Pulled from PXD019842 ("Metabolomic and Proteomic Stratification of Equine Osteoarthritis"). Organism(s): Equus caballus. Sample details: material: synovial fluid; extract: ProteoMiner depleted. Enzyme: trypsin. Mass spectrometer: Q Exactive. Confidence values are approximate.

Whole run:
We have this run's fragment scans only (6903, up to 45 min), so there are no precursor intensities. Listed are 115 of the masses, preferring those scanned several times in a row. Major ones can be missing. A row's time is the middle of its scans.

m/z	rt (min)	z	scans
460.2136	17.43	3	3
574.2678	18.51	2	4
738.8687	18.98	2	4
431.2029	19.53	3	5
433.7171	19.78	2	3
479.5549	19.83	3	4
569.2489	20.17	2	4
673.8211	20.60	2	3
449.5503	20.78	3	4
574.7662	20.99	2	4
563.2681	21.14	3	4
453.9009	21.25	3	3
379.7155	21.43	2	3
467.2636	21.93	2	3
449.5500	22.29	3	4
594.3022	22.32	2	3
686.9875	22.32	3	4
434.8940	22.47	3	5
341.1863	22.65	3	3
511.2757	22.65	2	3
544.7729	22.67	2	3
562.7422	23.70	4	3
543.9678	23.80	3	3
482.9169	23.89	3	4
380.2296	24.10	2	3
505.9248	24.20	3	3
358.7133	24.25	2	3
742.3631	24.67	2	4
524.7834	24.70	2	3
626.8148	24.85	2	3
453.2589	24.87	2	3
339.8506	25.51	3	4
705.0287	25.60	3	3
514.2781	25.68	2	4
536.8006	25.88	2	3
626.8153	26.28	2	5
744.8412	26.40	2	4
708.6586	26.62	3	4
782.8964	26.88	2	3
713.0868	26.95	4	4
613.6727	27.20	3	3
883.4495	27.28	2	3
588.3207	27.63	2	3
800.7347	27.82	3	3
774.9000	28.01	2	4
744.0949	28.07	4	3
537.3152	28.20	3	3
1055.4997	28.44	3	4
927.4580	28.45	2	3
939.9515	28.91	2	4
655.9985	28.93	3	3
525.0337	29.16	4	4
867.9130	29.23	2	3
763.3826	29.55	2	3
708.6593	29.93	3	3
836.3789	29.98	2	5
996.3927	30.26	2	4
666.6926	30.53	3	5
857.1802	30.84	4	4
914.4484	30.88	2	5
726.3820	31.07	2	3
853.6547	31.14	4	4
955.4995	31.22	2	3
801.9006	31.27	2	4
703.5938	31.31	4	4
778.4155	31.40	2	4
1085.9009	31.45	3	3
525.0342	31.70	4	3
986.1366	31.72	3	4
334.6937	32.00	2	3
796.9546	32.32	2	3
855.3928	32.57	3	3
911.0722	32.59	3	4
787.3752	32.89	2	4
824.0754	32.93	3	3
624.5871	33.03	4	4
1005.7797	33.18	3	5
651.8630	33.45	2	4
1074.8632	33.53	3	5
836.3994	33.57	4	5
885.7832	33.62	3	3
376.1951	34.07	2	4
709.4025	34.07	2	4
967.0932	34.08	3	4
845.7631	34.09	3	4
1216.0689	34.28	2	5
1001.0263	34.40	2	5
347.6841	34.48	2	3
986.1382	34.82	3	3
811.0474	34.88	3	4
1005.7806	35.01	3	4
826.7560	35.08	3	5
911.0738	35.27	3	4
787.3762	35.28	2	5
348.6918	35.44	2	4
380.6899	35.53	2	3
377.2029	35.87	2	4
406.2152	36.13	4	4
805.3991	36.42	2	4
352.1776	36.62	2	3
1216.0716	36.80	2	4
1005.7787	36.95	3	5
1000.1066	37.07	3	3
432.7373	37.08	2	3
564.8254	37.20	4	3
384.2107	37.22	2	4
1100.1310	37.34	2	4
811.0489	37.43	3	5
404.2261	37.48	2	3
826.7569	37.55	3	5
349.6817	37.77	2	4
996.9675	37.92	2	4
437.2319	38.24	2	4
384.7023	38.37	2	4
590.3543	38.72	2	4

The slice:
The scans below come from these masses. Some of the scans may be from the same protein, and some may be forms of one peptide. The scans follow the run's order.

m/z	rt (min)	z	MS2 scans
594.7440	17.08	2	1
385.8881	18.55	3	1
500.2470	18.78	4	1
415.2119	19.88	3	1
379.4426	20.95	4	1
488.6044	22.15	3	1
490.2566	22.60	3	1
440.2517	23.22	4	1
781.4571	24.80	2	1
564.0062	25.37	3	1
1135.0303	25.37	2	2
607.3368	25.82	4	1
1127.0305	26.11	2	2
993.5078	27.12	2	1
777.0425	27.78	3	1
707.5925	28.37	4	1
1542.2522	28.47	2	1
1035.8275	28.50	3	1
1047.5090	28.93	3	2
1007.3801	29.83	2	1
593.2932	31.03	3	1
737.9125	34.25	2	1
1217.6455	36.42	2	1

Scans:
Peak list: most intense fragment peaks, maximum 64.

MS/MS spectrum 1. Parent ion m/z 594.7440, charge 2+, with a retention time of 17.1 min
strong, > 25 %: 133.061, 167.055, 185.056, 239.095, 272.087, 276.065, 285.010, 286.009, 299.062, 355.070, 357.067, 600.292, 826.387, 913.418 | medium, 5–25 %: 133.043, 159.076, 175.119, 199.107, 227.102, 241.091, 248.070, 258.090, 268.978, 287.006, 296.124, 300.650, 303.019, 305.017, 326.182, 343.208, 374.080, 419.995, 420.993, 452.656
Match: DC(cam)SPEPC(cam)PAR, confident
Ions assigned: 600.29 (y5); 826.39 (y7); 913.42 (y8); 276.07 (b2); 343.21 (y3); 175.12 (y1); 248.07 (a2); 300.65 (y5²⁺); 326.18 (y3-NH3); 133.04 (imm. C(cam))

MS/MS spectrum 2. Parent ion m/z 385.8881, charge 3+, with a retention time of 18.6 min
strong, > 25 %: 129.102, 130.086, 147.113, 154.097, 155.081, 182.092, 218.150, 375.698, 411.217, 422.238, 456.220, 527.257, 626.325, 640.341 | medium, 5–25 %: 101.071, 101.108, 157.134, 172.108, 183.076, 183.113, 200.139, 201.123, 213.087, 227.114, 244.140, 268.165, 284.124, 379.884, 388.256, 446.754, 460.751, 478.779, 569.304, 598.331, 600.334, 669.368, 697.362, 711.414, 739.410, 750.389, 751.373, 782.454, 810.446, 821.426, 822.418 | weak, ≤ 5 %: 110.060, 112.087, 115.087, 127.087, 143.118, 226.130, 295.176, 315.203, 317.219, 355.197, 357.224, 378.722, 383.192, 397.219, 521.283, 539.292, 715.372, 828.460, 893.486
Match: QAISRPDAVAK, confident
Ions assigned: 129.10 (y1-H2O); 130.09 (y1-NH3); 147.11 (y1); 375.70 (b7-H2O²⁺); 218.15 (y2); 422.24 (y8²⁺); 182.09 (b2-H2O); 411.22 (b8-H2O²⁺); 456.22 (SRPD internal); 460.75 (b9-H2O²⁺); 739.41 (y7-NH3); 821.43 (b8-H2O); 284.12 (PDA internal); 200.14 (y2-H2O); 751.37 (b7-NH3); 183.08 (b2-NH3); 822.42 (b8-NH3); 101.07 (a1); 244.14 (SR internal); 201.12 (y2-NH3); 172.11 (a2); 750.39 (b7-H2O); 600.33 (y6); 213.09 (PD internal); 388.26 (y4); 478.78 (y9²⁺); 379.88 (p-H2O³⁺); 101.11 (imm. K); 383.19 (b4-NH3); 539.29 (b5-NH3); 112.09 (imm. R-NH3); 357.22 (ISR internal); 378.72 (y7²⁺); 295.18 (b3-H2O); 317.22 (y3); 226.13 (SR-H2O internal)

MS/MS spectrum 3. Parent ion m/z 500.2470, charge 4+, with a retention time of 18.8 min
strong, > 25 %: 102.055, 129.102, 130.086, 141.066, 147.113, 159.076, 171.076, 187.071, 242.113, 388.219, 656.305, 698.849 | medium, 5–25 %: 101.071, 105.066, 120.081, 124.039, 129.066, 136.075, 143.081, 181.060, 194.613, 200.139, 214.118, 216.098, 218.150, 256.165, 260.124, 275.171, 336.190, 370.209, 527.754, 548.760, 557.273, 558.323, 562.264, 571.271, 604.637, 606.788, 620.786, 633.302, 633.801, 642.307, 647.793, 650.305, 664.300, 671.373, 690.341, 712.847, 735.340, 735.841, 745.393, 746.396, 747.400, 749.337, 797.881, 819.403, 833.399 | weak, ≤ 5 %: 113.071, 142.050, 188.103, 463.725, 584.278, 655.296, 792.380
Match: GEP(ox)GARGERGEAGSP(ox)GIP(ox)GAK, possible
Ions assigned: 388.22 (y4); 698.85 (y15-H2O²⁺); 159.08 (a2); 171.08 (P(ox)G internal); 129.10 (y1-H2O); 102.06 (imm. E); 147.11 (y1); 242.11 (P(ox)GA internal); 130.09 (y1-NH3); 187.07 (b2); 218.15 (y2); 275.17 (y3); 336.19 (y7²⁺); 143.08 (P(ox)G-CO internal); 604.64 (y19³⁺); 749.34 (b16²⁺); 194.61 (y4²⁺); 620.79 (b13²⁺); 664.30 (b14²⁺); 671.37 (y7); 370.21 (y4-H2O); 101.07 (GA-CO internal); 216.10 (AGS internal); 558.32 (y6); 129.07 (GA internal); 200.14 (y2-H2O); 655.30 (b14-H2O²⁺); 584.28 (b6); 463.73 (b9²⁺)

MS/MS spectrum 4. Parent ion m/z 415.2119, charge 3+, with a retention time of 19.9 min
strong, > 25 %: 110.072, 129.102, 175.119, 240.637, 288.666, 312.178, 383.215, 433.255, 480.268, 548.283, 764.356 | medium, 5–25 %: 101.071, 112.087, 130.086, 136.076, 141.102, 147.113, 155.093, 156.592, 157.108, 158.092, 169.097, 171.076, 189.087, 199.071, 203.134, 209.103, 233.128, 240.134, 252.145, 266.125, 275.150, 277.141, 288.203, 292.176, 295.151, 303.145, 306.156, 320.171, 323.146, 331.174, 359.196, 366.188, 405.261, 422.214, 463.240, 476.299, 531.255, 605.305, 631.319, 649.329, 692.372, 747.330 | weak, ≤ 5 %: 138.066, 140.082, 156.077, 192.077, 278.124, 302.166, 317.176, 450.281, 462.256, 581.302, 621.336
Match: RYIDTDPAHR, confident
Ions assigned: 480.27 (y4); 110.07 (imm. H); 548.28 (b4); 175.12 (y1); 383.22 (y3); 240.64 (y4²⁺); 312.18 (y2); 433.26 (b3); 764.36 (b6); 320.17 (b2); 405.26 (a3); 631.32 (b5-H2O); 136.08 (imm. Y); 141.10 (PA-CO internal); 157.11 (y1-H2O); 649.33 (b5); 112.09 (imm. R-NH3); 209.10 (AH internal); 295.15 (y2-NH3); 158.09 (y1-NH3); 463.24 (y4-NH3); 531.26 (b4-NH3); 292.18 (a2); 366.19 (y3-NH3); 303.15 (b2-NH3); 306.16 (PAH internal); 156.59 (y2²⁺); 169.10 (PA internal); 747.33 (b6-NH3); 621.34 (a5); 462.26 (y4-H2O)

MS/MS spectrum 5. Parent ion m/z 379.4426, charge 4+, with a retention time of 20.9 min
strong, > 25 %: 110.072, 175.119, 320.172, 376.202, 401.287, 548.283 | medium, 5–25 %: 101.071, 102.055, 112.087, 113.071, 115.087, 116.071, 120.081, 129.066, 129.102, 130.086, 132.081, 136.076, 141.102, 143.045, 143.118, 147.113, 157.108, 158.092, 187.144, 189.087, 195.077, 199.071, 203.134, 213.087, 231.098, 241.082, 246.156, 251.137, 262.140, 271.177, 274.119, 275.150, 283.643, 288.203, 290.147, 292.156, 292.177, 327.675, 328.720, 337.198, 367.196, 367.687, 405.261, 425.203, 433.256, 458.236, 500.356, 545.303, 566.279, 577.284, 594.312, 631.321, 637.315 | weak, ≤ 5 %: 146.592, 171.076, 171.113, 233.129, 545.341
Against scan 4, the neutral mass is about 271.13 Da heavier. The peaks in common include scan 4's b2, b3, b4 and y1. Moved by the same mass, divided by the ion's charge: that scan's y2²⁺ to 292.16 (y4²⁺ here), y4²⁺ to 376.20 (y6²⁺ here).
Match: RYIDTDPAHRDR, confident
Ions assigned: 376.20 (y6²⁺); 175.12 (y1); 110.07 (imm. H); 320.17 (b2); 548.28 (b4); 136.08 (imm. Y); 433.26 (b3); 405.26 (a3); 292.18 (a2); 112.09 (imm. R-NH3); 327.68 (y5²⁺); 577.28 (PAHRD internal); 157.11 (y1-H2O); 367.69 (y6-NH3²⁺); 292.16 (y4²⁺); 283.64 (y4-NH3²⁺); 367.20 (y6-H2O²⁺); 213.09 (DP internal); 637.32 (y5-NH3); 631.32 (b5-H2O); 158.09 (y1-NH3); 566.28 (y4-NH3); 251.14 (y6³⁺); 290.15 (y2); 425.20 (y7-NH3²⁺)

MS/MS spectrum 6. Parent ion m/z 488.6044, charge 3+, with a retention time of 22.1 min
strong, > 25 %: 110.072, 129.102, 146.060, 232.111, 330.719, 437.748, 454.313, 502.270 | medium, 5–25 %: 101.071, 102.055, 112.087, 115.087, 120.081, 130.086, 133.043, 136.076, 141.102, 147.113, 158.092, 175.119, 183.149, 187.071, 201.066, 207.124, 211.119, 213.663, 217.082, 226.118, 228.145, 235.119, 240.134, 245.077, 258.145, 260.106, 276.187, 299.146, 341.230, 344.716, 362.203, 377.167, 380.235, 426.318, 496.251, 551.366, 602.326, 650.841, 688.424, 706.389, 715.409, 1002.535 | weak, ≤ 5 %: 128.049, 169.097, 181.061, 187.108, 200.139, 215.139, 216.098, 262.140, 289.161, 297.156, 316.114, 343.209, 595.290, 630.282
Match: ARLLPHADEVSQK, confident
Ions assigned: 129.10 (y1-H2O); 454.31 (b4); 437.75 (b8²⁺); 110.07 (imm. H); 502.27 (b9²⁺); 147.11 (y1); 130.09 (y1-NH3); 650.84 (b12-NH3²⁺); 344.72 (b6²⁺); 551.37 (b5); 101.07 (imm. Q); 258.15 (y2-NH3); 426.32 (a4); 102.06 (imm. E); 362.20 (y3); 380.24 (b7²⁺); 341.23 (b3); 211.12 (b2-NH3); 688.42 (b6); 228.15 (b2); 112.09 (imm. R-NH3); 276.19 (b5²⁺); 316.11 (ADE internal)

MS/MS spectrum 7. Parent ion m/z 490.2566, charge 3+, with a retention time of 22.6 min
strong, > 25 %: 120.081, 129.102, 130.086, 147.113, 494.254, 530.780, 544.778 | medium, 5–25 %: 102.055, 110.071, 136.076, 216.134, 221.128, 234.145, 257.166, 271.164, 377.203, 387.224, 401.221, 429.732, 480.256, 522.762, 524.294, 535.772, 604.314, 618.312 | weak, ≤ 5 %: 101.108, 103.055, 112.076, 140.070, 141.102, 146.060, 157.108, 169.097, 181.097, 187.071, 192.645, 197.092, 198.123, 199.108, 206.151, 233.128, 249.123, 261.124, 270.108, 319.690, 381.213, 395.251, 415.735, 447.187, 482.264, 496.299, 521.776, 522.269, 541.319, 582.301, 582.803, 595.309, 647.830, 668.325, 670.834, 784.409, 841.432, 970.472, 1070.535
Match: RRVEPYGETFSK, confident
Ions assigned: 120.08 (imm. F); 129.10 (y1-H2O); 494.25 (b8²⁺); 130.09 (y1-NH3); 147.11 (y1); 544.78 (b9²⁺); 234.15 (y2); 535.77 (b9-H2O²⁺); 271.16 (b4²⁺); 524.29 (b4-NH3); 429.73 (b7²⁺); 136.08 (imm. Y); 102.06 (imm. E); 216.13 (y2-H2O); 618.31 (b10²⁺); 221.13 (TF-CO internal); 401.22 (b6²⁺); 187.07 (GE internal); 157.11 (b2²⁺); 841.43 (b7-NH3); 647.83 (y11-H2O²⁺); 381.21 (y3); 233.13 (PY-CO internal); 1070.54 (b9-H2O); 970.47 (b8-NH3); 668.33 (y6); 395.25 (b3-NH3); 541.32 (b4); 482.26 (y4); 784.41 (b6-NH3); 319.69 (b5²⁺); 101.11 (imm. K); 447.19 (EPYG internal); 249.12 (TF internal); 261.12 (PY internal)

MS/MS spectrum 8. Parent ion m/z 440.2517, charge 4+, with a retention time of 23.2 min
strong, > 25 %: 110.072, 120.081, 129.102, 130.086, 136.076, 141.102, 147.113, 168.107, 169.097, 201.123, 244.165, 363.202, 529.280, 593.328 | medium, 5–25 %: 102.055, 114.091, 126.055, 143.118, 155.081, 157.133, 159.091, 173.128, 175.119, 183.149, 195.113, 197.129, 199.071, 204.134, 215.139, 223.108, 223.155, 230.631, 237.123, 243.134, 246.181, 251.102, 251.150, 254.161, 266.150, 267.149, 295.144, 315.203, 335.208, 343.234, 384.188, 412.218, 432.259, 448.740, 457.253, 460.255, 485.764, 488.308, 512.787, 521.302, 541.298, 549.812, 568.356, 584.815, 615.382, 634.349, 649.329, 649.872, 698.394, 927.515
Match: PAPPPISGPGYRPRPAK, confident
Ions assigned: 363.20 (b4); 593.33 (y11²⁺); 136.08 (imm. Y); 129.10 (y1-H2O); 147.11 (y1); 130.09 (y1-NH3); 141.10 (a2); 201.12 (y2-NH3); 169.10 (b2); 266.15 (b3); 512.79 (y9-NH3²⁺); 460.26 (b5); 549.81 (y10²⁺); 584.82 (y11-NH3²⁺); 649.87 (y12²⁺); 195.11 (PP internal); 698.39 (y13²⁺); 521.30 (y9²⁺); 541.30 (y10-NH3²⁺); 335.21 (a4); 927.52 (y8-NH3); 432.26 (a5); 568.36 (y5); 315.20 (y3); 155.08 (GP internal); 254.16 (RP internal)

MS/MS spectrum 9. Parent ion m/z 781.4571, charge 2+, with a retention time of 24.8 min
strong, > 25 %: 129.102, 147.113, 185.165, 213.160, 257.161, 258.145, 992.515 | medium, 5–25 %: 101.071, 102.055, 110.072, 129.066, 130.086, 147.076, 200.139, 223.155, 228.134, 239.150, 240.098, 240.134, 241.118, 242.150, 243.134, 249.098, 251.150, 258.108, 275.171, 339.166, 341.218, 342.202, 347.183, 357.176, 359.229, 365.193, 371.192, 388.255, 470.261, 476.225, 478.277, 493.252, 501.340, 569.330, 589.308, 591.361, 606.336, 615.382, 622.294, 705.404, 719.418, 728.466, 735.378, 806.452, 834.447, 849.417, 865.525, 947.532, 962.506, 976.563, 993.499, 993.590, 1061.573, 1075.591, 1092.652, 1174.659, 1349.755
Match: VIEQVQHINLLQK, confident
Ions assigned: 185.17 (a2); 213.16 (b2); 258.15 (y2-NH3); 129.10 (y1-H2O); 257.16 (y2-H2O); 147.11 (y1); 258.11 (EQ internal); 130.09 (y1-NH3); 101.07 (imm. Q); 615.38 (y5); 110.07 (imm. H); 240.10 (EQ-H2O internal); 275.17 (y2); 228.13 (QV internal); 865.53 (y7); 470.26 (b4); 834.45 (b7); 1061.57 (b9); 478.28 (VQHI internal); 388.26 (y3); 342.20 (b3); 728.47 (y6); 365.19 (VQH internal); 200.14 (QV-CO internal); 1174.66 (b10); 371.19 (IEQ internal); 947.53 (b8); 341.22 (INL internal); 976.56 (y8-NH3); 339.17 (EQV-H2O internal); 243.13 (IE internal); 1092.65 (y9); 569.33 (b5); 242.15 (LQ internal); 493.25 (QVQH internal); 1349.76 (y11); 251.15 (HI internal); 102.06 (imm. E); 357.18 (EQV internal); 993.59 (y8); 223.16 (HI-CO internal); 501.34 (y4); 806.45 (a7)

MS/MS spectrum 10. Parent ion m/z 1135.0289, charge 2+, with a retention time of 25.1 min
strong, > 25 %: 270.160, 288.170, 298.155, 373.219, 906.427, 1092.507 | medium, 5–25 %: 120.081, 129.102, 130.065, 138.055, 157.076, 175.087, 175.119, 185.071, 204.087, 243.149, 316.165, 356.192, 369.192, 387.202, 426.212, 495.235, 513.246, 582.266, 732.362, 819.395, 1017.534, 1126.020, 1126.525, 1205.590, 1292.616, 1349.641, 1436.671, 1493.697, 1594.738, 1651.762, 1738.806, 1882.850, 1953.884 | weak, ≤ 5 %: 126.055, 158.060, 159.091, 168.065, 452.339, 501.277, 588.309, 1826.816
Match: W(ox)IAGSSGTGSGSIWSSGSSQPTR, likely
Ions assigned: 288.17 (a2); 298.16 (b2-H2O); 906.43 (y9); 1092.51 (y10); 373.22 (y3); 1493.70 (y15); 316.17 (b2); 819.40 (y8); 175.09 (a1); 1953.88 (y21); 369.19 (b3-H2O); 175.12 (y1); 1349.64 (y13); 356.19 (y3-NH3); 1651.76 (y17); 1738.81 (y18); 732.36 (y7); 1126.53 (p-H2O²⁺+i); 1205.59 (y11); 1436.67 (y14); 1882.85 (y20); 426.21 (b4-H2O); 513.25 (b5-H2O); 387.20 (b3); 1126.02 (p-H2O²⁺); 1292.62 (y12); 588.31 (y5); 501.28 (y4); 159.09 (imm. W)

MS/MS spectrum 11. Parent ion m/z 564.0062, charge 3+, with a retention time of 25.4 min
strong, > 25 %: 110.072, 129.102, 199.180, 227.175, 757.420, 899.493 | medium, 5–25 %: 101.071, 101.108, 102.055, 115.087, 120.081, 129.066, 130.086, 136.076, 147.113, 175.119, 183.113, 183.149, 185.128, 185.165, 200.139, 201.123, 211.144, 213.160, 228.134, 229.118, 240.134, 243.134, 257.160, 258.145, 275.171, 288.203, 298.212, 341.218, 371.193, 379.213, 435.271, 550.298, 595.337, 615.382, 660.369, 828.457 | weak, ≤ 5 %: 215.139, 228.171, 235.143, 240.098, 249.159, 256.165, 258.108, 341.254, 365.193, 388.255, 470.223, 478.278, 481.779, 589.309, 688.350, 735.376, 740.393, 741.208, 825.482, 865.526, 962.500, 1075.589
Compared with scan 9, the neutral mass is about 128.10 Da heavier. The peaks in common include that scan's y1, y2, y3, y5 and y7. Moved by the same mass: scan 9's b2 to 341.25 (b3 here).
Match: KVIEQVQHINLLQK, confident
Ions assigned: 129.10 (y1-H2O); 110.07 (imm. H); 147.11 (y1); 130.09 (y1-NH3); 101.07 (imm. Q); 258.15 (y2-NH3); 102.06 (imm. E); 257.16 (y2-H2O); 595.34 (b10²⁺); 275.17 (y2); 211.14 (b2-NH3); 371.19 (IEQ internal); 615.38 (y5); 101.11 (a1); 341.22 (INL internal); 478.28 (VQHI internal); 865.53 (y7); 388.26 (y3); 481.78 (b8²⁺); 341.25 (b3); 228.17 (b2); 365.19 (VQH internal); 825.48 (b7)

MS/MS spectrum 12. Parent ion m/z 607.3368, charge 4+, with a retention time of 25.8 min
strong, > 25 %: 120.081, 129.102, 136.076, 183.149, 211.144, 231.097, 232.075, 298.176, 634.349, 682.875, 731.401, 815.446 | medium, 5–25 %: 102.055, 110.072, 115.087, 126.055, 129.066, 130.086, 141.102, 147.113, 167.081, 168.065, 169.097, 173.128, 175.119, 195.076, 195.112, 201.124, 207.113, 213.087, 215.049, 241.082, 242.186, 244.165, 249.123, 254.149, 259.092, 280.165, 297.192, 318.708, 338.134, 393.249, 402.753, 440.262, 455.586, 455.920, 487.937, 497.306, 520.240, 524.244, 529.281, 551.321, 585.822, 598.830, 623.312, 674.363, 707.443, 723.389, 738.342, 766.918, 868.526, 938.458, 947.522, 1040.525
Match: EEPLSLKPAPPPISGPGYRPRPA, probable
Ions assigned: 634.35 (y12²⁺); 682.88 (y13²⁺); 815.45 (y16²⁺); 183.15 (PL-CO internal); 731.40 (y14²⁺); 136.08 (imm. Y); 231.10 (a2); 298.18 (PLS internal); 211.14 (PL internal); 102.06 (a1); 280.17 (PLS-H2O internal); 455.92 (y13³⁺+i); 169.10 (y2-H2O); 455.59 (y13³⁺); 529.28 (y10²⁺); 241.08 (b2-H2O); 173.13 (LS-CO internal); 674.36 (y13-NH3²⁺); 585.82 (y11²⁺); 259.09 (b2); 201.12 (LS internal); 1040.53 (y10-NH3); 338.13 (b3-H2O); 487.94 (y14³⁺); 766.92 (y15²⁺); 195.11 (PP internal); 440.26 (y4); 947.52 (b9-H2O); 242.19 (LK internal); 297.19 (KPA internal)

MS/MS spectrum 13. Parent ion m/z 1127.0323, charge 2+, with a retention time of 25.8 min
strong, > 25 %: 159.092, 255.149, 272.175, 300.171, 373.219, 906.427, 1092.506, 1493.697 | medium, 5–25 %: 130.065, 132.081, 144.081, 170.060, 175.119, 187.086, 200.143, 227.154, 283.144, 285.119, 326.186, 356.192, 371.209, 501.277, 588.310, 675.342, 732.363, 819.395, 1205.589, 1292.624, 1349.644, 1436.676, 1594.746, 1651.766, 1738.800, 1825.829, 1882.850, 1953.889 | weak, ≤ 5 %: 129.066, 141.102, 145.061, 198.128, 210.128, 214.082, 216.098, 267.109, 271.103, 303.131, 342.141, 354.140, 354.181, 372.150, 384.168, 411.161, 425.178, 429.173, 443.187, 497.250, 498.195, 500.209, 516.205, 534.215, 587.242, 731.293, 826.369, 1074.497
Match: WIAGSSGTGSGSIWSSGSSQPTR, confident
Ions assigned: 272.18 (a2); 1092.51 (y10); 906.43 (y9); 373.22 (y3); 159.09 (imm. W); 300.17 (b2); 1493.70 (y15); 819.40 (y8); 1349.64 (y13); 732.36 (y7); 175.12 (y1); 356.19 (y3-NH3); 1953.89 (y21); 1651.77 (y17); 1205.59 (y11); 1738.80 (y18); 1436.68 (y14); 1292.62 (y12); 1882.85 (y20); 1594.75 (y16); 588.31 (y5); 501.28 (y4); 285.12 (SSQ-H2O internal); 675.34 (y6); 371.21 (b3); 1825.83 (y19); 216.10 (SQ internal); 129.07 (AG internal); 145.06 (GS internal); 1074.50 (y10-H2O); 303.13 (SSQ internal); 497.25 (b5-H2O)

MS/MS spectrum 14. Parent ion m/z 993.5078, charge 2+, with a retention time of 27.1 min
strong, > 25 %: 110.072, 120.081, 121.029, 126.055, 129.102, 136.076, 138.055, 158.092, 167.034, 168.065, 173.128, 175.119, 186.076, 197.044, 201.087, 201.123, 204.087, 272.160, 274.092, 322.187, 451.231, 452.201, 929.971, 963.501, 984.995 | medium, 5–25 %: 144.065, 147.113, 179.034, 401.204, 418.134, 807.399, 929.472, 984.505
Match: SLAELSGHLDRQVEEFR, confident
Ions assigned: 322.19 (y2); 175.12 (y1); 201.12 (b2); 985.00 (p-NH3²⁺); 963.50 (y7); 173.13 (a2); 272.16 (b3); 120.08 (imm. F); 110.07 (imm. H); 201.09 (AE internal); 451.23 (y3); 158.09 (y1-NH3); 807.40 (y6); 984.51 (p-H2O²⁺); 401.20 (b4)

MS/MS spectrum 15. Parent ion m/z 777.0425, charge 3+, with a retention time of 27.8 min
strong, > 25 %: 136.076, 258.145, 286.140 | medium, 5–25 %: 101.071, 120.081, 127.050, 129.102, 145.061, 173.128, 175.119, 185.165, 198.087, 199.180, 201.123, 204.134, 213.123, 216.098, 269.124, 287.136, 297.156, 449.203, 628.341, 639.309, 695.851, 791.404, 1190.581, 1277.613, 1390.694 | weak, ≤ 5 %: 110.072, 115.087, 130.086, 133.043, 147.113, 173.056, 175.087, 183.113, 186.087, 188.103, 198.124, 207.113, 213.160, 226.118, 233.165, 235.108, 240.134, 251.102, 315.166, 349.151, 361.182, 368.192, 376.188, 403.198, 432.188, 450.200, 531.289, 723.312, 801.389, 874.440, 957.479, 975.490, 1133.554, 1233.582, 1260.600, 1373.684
Match: no reliable match

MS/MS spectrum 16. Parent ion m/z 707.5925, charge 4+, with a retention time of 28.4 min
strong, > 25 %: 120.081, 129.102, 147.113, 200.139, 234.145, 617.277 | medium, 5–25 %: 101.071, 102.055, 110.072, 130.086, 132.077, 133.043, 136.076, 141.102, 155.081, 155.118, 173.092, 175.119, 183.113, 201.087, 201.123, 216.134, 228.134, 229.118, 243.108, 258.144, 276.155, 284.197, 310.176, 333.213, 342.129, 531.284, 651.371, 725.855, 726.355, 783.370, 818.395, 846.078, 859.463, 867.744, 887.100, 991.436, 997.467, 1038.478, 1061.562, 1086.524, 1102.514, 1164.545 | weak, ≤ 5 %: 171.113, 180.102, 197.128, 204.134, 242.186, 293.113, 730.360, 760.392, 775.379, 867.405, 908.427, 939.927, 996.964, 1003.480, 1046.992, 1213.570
Match: NIM(ox)EVLRGDFADAGNRDNTFNQVSK, probable
Ions assigned: 200.14 (a2); 129.10 (y1-H2O); 120.08 (imm. F); 234.15 (y2); 147.11 (y1); 130.09 (y1-NH3); 726.36 (y13²⁺+i); 228.13 (b2); 101.07 (imm. Q); 725.86 (y13²⁺); 102.06 (imm. E); 216.13 (y2-H2O); 201.12 (EV-CO internal); 333.21 (y3); 229.12 (EV internal); 867.74 (y23³⁺+i); 783.37 (y14²⁺); 243.11 (NQ internal); 818.40 (y22³⁺); 775.38 (y21³⁺); 867.41 (y23³⁺)

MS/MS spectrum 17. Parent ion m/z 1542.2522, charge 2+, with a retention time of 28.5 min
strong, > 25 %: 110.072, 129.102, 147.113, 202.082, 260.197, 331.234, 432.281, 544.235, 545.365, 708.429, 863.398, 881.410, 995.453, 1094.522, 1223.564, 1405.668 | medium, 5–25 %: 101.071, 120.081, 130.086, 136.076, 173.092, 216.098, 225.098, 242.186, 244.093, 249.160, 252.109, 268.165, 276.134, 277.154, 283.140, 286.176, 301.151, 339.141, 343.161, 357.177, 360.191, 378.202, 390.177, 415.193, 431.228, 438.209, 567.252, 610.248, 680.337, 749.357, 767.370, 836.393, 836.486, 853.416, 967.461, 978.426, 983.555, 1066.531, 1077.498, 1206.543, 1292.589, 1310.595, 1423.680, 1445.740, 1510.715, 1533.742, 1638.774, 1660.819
Match: NSVNELSHNVESISQSSSSNFQYITALK, confident
Ions assigned: 432.28 (y4); 995.45 (b9); 147.11 (y1); 260.20 (y2); 1094.52 (b10); 1223.56 (b11); 545.37 (y5); 331.23 (y3); 708.43 (y6); 110.07 (imm. H); 129.10 (y1-H2O); 1405.67 (b13-H2O); 202.08 (b2); 863.40 (b16²⁺); 881.41 (b8); 544.24 (b5); 1423.68 (b13); 301.15 (b3); 244.09 (NE internal); 130.09 (y1-NH3); 120.08 (imm. F); 1660.82 (y15); 276.13 (FQ internal); 225.10 (SH internal); 1292.59 (b12-H2O); 252.11 (HN internal); 173.09 (TA internal); 136.08 (imm. Y); 216.10 (SQ internal); 283.14 (b3-H2O); 853.42 (a8); 1310.60 (b12); 836.49 (y7); 357.18 (NEL internal); 339.14 (SHN internal); 268.17 (ITA-H2O internal); 286.18 (ITA internal); 978.43 (b9-NH3); 390.18 (NFQ internal); 1533.74 (p-NH3²⁺); 1638.77 (b15); 1066.53 (a10); 1206.54 (b11-NH3); 983.56 (y8); 101.07 (imm. Q); 1077.50 (b10-NH3); 249.16 (YI-CO internal); 378.20 (YIT internal); 438.21 (SHNV internal); 277.15 (YI internal); 343.16 (VNE internal); 415.19 (b4); 967.46 (a9); 360.19 (YIT-H2O internal); 1510.72 (b14); 242.19 (y2-H2O)

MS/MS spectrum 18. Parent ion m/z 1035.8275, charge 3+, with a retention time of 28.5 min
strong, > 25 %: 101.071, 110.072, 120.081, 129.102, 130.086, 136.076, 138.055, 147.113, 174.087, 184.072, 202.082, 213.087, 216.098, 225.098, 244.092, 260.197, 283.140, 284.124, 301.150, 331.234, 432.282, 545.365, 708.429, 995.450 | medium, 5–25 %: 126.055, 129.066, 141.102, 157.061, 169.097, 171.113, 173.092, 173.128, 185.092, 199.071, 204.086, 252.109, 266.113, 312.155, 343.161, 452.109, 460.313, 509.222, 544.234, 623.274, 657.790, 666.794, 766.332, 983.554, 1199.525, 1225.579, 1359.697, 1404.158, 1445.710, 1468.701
Against scan 17, the neutral mass is about 21.97 Da heavier. Recurring here: that scan's b9, y1, y2, y3, y4, y5, y6 and y8.
Match: NSVNELSHNVESISQSSSSNFQYITALK with a sodium ion in place of a proton (+21.982 Da) (unlocalised), probable
Ions assigned: 202.08 (b2); 147.11 (y1); 130.09 (y1-NH3); 432.28 (y4); 260.20 (y2); 136.08 (imm. Y); 174.09 (a2); 129.10 (y1-H2O); 301.15 (b3); 110.07 (imm. H); 283.14 (b3-H2O); 244.09 (NE internal); 120.08 (imm. F); 331.23 (y3); 216.10 (SQ internal); 708.43 (y6); 184.07 (b2-H2O); 101.07 (imm. Q); 284.12 (b3-NH3); 545.37 (y5); 225.10 (SH internal); 995.45 (b9); 1199.53 (b22²⁺); 173.09 (TA internal); 252.11 (HN internal); 623.27 (b11²⁺); 657.79 (b12-H2O²⁺); 544.23 (b5); 666.79 (b12²⁺); 343.16 (VNE internal); 983.55 (y8)

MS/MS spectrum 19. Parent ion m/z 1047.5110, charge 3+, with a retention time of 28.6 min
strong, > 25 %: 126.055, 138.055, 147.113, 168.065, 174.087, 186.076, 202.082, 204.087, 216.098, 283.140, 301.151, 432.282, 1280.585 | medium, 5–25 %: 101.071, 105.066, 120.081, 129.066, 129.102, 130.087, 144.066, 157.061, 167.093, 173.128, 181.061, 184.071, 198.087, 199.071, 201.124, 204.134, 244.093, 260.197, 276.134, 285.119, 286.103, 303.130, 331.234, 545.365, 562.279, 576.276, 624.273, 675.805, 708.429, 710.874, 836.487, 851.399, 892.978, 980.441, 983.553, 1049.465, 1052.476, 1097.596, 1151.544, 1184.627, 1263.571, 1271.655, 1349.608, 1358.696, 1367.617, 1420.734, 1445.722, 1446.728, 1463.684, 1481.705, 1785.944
Relative to scan 17, the neutral mass is about 57.02 Da heavier. Shared peaks include scan 17's y1, y2, y3, y4, y5, y6, y7 and y8. Shifted by that mass: scan 17's b9 to 1052.48, b10 to 1151.54, b11 to 1280.59, b12 to 1367.62.
Match: NSVNELSH(cam)NVESISQSSSSNFQYITALK, possible; NSVNE(cam)LSHNVESISQSSSSNFQYITALK, unlikely
Positional isomers that this scan does not fully resolve.
Ions assigned under the best match: 432.28 (y4); 202.08 (b2); 216.10 (SQ internal); 147.11 (y1); 301.15 (b3); 174.09 (a2); 1280.59 (b11); 283.14 (b3-H2O); 708.43 (y6); 1349.61 (b12-H2O); 331.23 (y3); 260.20 (y2); 545.37 (y5); 129.10 (y1-H2O); 173.13 (LS-CO internal); 1271.66 (y11); 101.07 (imm. Q); 1151.54 (b10); 1052.48 (b9); 1446.73 (y13+i); 201.12 (LS internal); 1445.72 (y13); 120.08 (imm. F); 130.09 (y1-NH3); 836.49 (y7); 303.13 (SQS internal); 1367.62 (b12); 285.12 (SQS-H2O internal); 184.07 (b2-H2O); 983.55 (y8); 244.09 (NE internal); 198.09 (SQ-H2O internal); 1184.63 (y10); 1358.70 (y12); 276.13 (FQ internal); 675.81 (b12-NH3²⁺); 1463.68 (b13-NH3); 576.28 (b10²⁺); 1097.60 (y9)

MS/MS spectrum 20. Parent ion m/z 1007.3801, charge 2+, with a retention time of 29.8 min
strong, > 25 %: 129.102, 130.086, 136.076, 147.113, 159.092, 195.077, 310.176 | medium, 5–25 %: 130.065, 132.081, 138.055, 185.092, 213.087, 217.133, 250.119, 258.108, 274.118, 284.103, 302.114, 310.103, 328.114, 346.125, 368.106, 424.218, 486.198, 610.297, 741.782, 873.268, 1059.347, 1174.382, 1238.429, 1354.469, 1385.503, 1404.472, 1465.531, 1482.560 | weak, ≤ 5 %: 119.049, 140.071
Match: ETDWPFC(cam)SDEDWNYK plus a sodium ion in place of a proton (+21.982 Da), site not determined, probable
Ions assigned: 159.09 (imm. W); 136.08 (imm. Y); 147.11 (y1); 129.10 (y1-H2O); 310.18 (y2); 130.09 (y1-NH3); 1482.56 (y11); 1404.47 (b11); 328.11 (b3-H2O); 346.13 (b3); 610.30 (y4); 213.09 (b2-H2O); 1465.53 (y11-NH3); 1238.43 (y9); 1385.50 (y10); 274.12 (DW-CO internal); 424.22 (y3); 302.11 (DW internal); 741.78 (y11²⁺)

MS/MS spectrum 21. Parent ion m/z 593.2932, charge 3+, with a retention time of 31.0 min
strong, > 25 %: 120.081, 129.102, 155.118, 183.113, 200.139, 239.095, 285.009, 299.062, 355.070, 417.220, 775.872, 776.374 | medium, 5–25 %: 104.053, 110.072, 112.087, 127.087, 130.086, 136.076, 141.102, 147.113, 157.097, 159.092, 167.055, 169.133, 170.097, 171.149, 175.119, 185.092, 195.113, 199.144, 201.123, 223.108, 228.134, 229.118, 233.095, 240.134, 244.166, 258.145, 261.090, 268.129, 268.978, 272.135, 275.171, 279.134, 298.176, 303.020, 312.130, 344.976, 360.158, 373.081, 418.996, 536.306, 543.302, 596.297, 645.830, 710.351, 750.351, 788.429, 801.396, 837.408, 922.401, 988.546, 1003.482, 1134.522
Match: NIMEVLRGDFADAGNR, confident
Ions assigned: 200.14 (a2); 417.22 (y4); 776.37 (y14²⁺+i); 775.87 (y14²⁺); 120.08 (imm. F); 175.12 (y1); 228.13 (b2); 710.35 (y13²⁺); 750.35 (y7); 645.83 (y12²⁺); 922.40 (y9); 360.16 (MEV internal); 104.05 (imm. M); 112.09 (imm. R-NH3); 596.30 (y11²⁺); 272.14 (y2-NH3)

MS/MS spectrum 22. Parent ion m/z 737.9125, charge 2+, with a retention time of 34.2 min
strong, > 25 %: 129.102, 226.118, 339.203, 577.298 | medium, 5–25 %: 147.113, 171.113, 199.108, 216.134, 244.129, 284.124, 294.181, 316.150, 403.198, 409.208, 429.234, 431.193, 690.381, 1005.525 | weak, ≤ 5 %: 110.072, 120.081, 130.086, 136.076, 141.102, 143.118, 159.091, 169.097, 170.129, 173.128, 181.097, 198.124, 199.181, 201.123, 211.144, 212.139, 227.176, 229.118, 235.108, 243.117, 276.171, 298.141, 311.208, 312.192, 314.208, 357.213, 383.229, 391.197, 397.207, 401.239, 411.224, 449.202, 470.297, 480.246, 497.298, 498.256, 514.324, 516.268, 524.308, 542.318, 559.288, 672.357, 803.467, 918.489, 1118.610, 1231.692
Match: (cam)-VSLLSDLLPADFK, likely
Ions assigned: 129.10 (a1); 226.12 (b2-H2O); 577.30 (y5); 339.20 (b3-H2O); 284.12 (PAD internal); 294.18 (y2); 316.15 (LSD internal); 244.13 (b2); 216.13 (a2); 429.23 (LLSD internal); 431.19 (PADF internal); 147.11 (y1); 1005.53 (y9); 409.21 (y3); 690.38 (y6); 201.12 (SL internal); 199.18 (LL-CO internal); 120.08 (imm. F); 169.10 (PA internal); 559.29 (y5-H2O); 480.25 (y4); 357.21 (b3); 1118.61 (y10); 672.36 (b6); 401.24 (SLLS internal); 130.09 (y1-NH3); 173.13 (SL-CO internal); 227.18 (LL internal); 470.30 (b4); 803.47 (y7); 298.14 (LSD-H2O internal); 397.21 (LPAD internal); 229.12 (DL internal); 314.21 (SLL internal); 918.49 (y8); 1231.69 (y11); 141.10 (PA-CO internal); 276.17 (y2-H2O); 391.20 (y3-H2O); 211.14 (LP internal)

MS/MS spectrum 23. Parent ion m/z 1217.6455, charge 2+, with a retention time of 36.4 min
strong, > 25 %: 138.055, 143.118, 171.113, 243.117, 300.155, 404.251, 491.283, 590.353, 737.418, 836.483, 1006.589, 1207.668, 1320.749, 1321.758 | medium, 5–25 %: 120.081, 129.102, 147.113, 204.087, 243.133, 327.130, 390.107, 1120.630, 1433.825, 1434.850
Match: GIEAGSEDLEILSNGLVFVSSGLK, confident
Ions assigned: 491.28 (y5); 737.42 (y7); 143.12 (a2); 1207.67 (y12); 171.11 (b2); 590.35 (y6); 404.25 (y4); 1321.76 (y13+i); 300.16 (b3); 1320.75 (y13); 836.48 (y8); 1006.59 (y10); 1433.83 (y14); 120.08 (imm. F); 1120.63 (y11); 147.11 (y1); 129.10 (y1-H2O); 243.13 (IE internal)

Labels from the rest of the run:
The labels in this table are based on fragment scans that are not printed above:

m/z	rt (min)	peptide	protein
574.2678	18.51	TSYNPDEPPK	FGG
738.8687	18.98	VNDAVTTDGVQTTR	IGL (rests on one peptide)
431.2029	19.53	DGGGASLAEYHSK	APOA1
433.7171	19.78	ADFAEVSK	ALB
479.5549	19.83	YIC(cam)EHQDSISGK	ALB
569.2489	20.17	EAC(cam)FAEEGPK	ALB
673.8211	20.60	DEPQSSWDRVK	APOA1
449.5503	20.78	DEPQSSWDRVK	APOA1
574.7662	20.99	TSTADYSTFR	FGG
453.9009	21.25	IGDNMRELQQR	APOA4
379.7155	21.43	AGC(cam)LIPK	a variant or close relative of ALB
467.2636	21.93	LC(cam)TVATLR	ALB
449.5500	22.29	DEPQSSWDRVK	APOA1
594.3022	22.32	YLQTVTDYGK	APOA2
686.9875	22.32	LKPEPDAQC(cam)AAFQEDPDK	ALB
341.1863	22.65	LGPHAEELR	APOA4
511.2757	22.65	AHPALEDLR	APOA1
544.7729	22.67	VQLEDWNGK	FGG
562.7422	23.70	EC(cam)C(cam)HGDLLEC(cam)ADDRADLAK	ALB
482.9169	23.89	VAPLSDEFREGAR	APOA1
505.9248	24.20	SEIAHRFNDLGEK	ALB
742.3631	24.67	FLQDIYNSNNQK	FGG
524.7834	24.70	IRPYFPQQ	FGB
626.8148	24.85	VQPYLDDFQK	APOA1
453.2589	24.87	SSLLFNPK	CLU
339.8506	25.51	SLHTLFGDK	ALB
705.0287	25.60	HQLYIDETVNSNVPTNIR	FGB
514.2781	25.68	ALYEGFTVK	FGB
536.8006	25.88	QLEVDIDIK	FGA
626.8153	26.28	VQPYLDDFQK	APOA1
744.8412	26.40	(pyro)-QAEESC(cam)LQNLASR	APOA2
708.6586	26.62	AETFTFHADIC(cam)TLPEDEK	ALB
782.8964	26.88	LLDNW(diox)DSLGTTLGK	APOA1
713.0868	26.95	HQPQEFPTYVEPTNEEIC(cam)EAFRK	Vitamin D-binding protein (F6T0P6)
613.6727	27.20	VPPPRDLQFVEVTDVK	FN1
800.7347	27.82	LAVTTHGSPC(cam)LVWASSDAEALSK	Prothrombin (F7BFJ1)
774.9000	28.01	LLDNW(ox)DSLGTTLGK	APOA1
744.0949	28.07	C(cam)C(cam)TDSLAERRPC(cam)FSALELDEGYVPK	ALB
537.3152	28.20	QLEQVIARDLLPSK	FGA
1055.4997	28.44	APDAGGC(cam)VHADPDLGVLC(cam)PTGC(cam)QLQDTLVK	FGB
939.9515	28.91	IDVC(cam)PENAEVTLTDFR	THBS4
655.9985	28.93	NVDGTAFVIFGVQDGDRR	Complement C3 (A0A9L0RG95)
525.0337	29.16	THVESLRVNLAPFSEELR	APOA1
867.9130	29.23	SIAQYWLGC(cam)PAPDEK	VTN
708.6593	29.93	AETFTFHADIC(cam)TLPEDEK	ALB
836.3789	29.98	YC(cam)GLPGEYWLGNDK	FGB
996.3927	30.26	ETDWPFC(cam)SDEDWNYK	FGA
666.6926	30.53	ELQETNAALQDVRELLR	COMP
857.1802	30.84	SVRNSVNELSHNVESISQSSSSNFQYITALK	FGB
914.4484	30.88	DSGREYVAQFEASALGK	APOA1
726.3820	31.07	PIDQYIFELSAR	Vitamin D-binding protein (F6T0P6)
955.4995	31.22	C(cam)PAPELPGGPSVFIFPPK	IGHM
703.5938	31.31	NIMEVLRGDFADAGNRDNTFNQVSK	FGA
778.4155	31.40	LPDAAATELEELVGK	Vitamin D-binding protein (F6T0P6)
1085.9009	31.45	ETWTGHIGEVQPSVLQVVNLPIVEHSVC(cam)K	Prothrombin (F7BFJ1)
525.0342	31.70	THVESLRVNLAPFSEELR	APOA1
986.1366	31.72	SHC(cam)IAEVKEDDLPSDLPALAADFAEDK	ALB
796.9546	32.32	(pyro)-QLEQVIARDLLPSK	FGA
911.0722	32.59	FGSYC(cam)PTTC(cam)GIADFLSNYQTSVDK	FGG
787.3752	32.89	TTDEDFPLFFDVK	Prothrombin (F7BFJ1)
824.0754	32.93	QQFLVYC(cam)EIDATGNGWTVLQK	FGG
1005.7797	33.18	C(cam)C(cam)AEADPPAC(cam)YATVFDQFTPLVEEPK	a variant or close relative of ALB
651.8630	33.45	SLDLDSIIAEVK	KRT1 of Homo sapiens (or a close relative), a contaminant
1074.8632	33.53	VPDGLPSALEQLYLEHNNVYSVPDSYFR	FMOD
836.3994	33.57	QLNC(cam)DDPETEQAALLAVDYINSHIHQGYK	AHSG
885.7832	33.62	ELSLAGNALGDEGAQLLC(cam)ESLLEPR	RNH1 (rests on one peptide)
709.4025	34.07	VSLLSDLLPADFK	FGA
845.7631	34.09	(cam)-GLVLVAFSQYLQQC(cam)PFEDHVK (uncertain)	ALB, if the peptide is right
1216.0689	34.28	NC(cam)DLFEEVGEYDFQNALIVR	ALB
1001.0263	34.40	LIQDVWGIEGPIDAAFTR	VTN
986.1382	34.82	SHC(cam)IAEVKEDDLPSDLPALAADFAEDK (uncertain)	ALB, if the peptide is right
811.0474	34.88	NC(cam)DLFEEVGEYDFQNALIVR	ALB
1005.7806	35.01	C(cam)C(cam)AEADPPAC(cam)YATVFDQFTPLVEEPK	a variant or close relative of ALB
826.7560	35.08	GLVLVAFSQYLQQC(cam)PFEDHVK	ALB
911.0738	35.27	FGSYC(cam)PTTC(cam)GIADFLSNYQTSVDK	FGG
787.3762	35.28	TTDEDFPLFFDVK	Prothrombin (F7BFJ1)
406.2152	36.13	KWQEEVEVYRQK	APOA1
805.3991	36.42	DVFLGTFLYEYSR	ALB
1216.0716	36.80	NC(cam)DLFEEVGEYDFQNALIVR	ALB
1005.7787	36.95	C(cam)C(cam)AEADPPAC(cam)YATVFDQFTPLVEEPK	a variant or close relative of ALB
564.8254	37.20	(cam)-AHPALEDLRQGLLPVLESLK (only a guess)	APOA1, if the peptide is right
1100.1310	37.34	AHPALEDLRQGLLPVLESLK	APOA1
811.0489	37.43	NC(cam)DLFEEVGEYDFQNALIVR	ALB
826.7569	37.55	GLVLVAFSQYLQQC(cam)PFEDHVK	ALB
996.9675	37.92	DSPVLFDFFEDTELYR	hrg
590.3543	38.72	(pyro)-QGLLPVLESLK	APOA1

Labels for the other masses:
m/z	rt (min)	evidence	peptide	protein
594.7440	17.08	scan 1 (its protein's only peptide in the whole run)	DC(cam)SPEPC(cam)PAR	ADAMTS13 (rests on one peptide)
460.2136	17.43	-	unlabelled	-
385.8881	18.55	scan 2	QAISRPDAVAK	IGHM
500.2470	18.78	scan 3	GEP(ox)GARGERGEAGSP(ox)GIP(ox)GAK (uncertain)	COL3A1, if the peptide is right
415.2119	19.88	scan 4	RYIDTDPAHR	GSN
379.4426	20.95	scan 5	RYIDTDPAHRDR	GSN
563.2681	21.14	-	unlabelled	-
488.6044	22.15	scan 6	ARLLPHADEVSQK	APOA4
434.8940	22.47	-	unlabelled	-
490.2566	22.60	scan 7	RRVEPYGETFSK	APOA4
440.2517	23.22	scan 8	PAPPPISGPGYRPRPAK	FGB
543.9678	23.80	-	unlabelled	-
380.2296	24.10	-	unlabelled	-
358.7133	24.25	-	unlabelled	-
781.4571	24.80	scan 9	VIEQVQHINLLQK	FGA
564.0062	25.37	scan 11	KVIEQVQHINLLQK	FGA
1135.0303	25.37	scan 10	W(ox)IAGSSGTGSGSIWSSGSSQPTR (uncertain)	FGA, if the peptide is right
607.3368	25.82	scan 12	EEPLSLKPAPPPISGPGYRPRPA	FGB
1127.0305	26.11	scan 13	WIAGSSGTGSGSIWSSGSSQPTR	FGA
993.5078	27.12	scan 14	SLAELSGHLDRQVEEFR	APOA4
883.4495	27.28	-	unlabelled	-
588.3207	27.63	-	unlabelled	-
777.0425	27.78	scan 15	unlabelled	-
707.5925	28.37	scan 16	NIM(ox)EVLRGDFADAGNRDNTFNQVSK	FGA
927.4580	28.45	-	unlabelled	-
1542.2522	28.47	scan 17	NSVNELSHNVESISQSSSSNFQYITALK	FGB
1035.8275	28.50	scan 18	NSVNELSHNVESISQSSSSNFQYITALK plus a sodium ion in place of a proton (+21.982 Da), site not determined	FGB
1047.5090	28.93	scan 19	NSVNELSH(cam)NVESISQSSSSNFQYITALK (uncertain)	FGB, if the peptide is right
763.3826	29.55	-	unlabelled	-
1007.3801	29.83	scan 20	ETDWPFC(cam)SDEDWNYK + a sodium ion in place of a proton (+21.982 Da) (site open)	FGA
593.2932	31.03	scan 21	NIMEVLRGDFADAGNR	FGA
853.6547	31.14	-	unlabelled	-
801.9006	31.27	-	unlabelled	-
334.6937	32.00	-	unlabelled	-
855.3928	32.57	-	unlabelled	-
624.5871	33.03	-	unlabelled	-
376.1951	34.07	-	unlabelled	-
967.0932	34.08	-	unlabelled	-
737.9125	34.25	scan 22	(cam)-VSLLSDLLPADFK (uncertain)	FGA, if the peptide is right
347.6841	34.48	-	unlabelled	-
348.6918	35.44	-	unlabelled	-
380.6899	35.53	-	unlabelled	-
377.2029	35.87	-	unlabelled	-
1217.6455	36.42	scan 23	GIEAGSEDLEILSNGLVFVSSGLK	PON1
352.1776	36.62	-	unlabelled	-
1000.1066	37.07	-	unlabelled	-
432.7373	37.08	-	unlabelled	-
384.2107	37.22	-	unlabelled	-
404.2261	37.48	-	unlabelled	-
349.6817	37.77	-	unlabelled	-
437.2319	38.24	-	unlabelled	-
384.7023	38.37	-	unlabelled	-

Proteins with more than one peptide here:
- Scans 4 and 5: 2 peptides of Gelsolin (GSN, Q28372). These scans cover residues 678-689 of its 731 residues.
- Scans 6, 7 and 14: 3 peptides of Apolipoprotein A-IV (APOA4, A0A5F5PEE6). These scans cover residues 111-123 and 288-316 of its 381 residues.
- Scans 8, 12, 17 and 18: 3 peptides of Fibrinogen beta chain (FGB, F6PH38). These scans cover residues 58-81 and 129-156 of its 495 residues. Scan 19 may belong here too.
- Scans 9, 11, 13, 16, 20 and 21: 6 peptides of Fibrinogen alpha chain (FGA, A0A3Q2HTG2). These scans cover residues 46-60, 105-129, 141-154 and 476-498 of its 733 residues. Scans 10 and 22 may belong here too.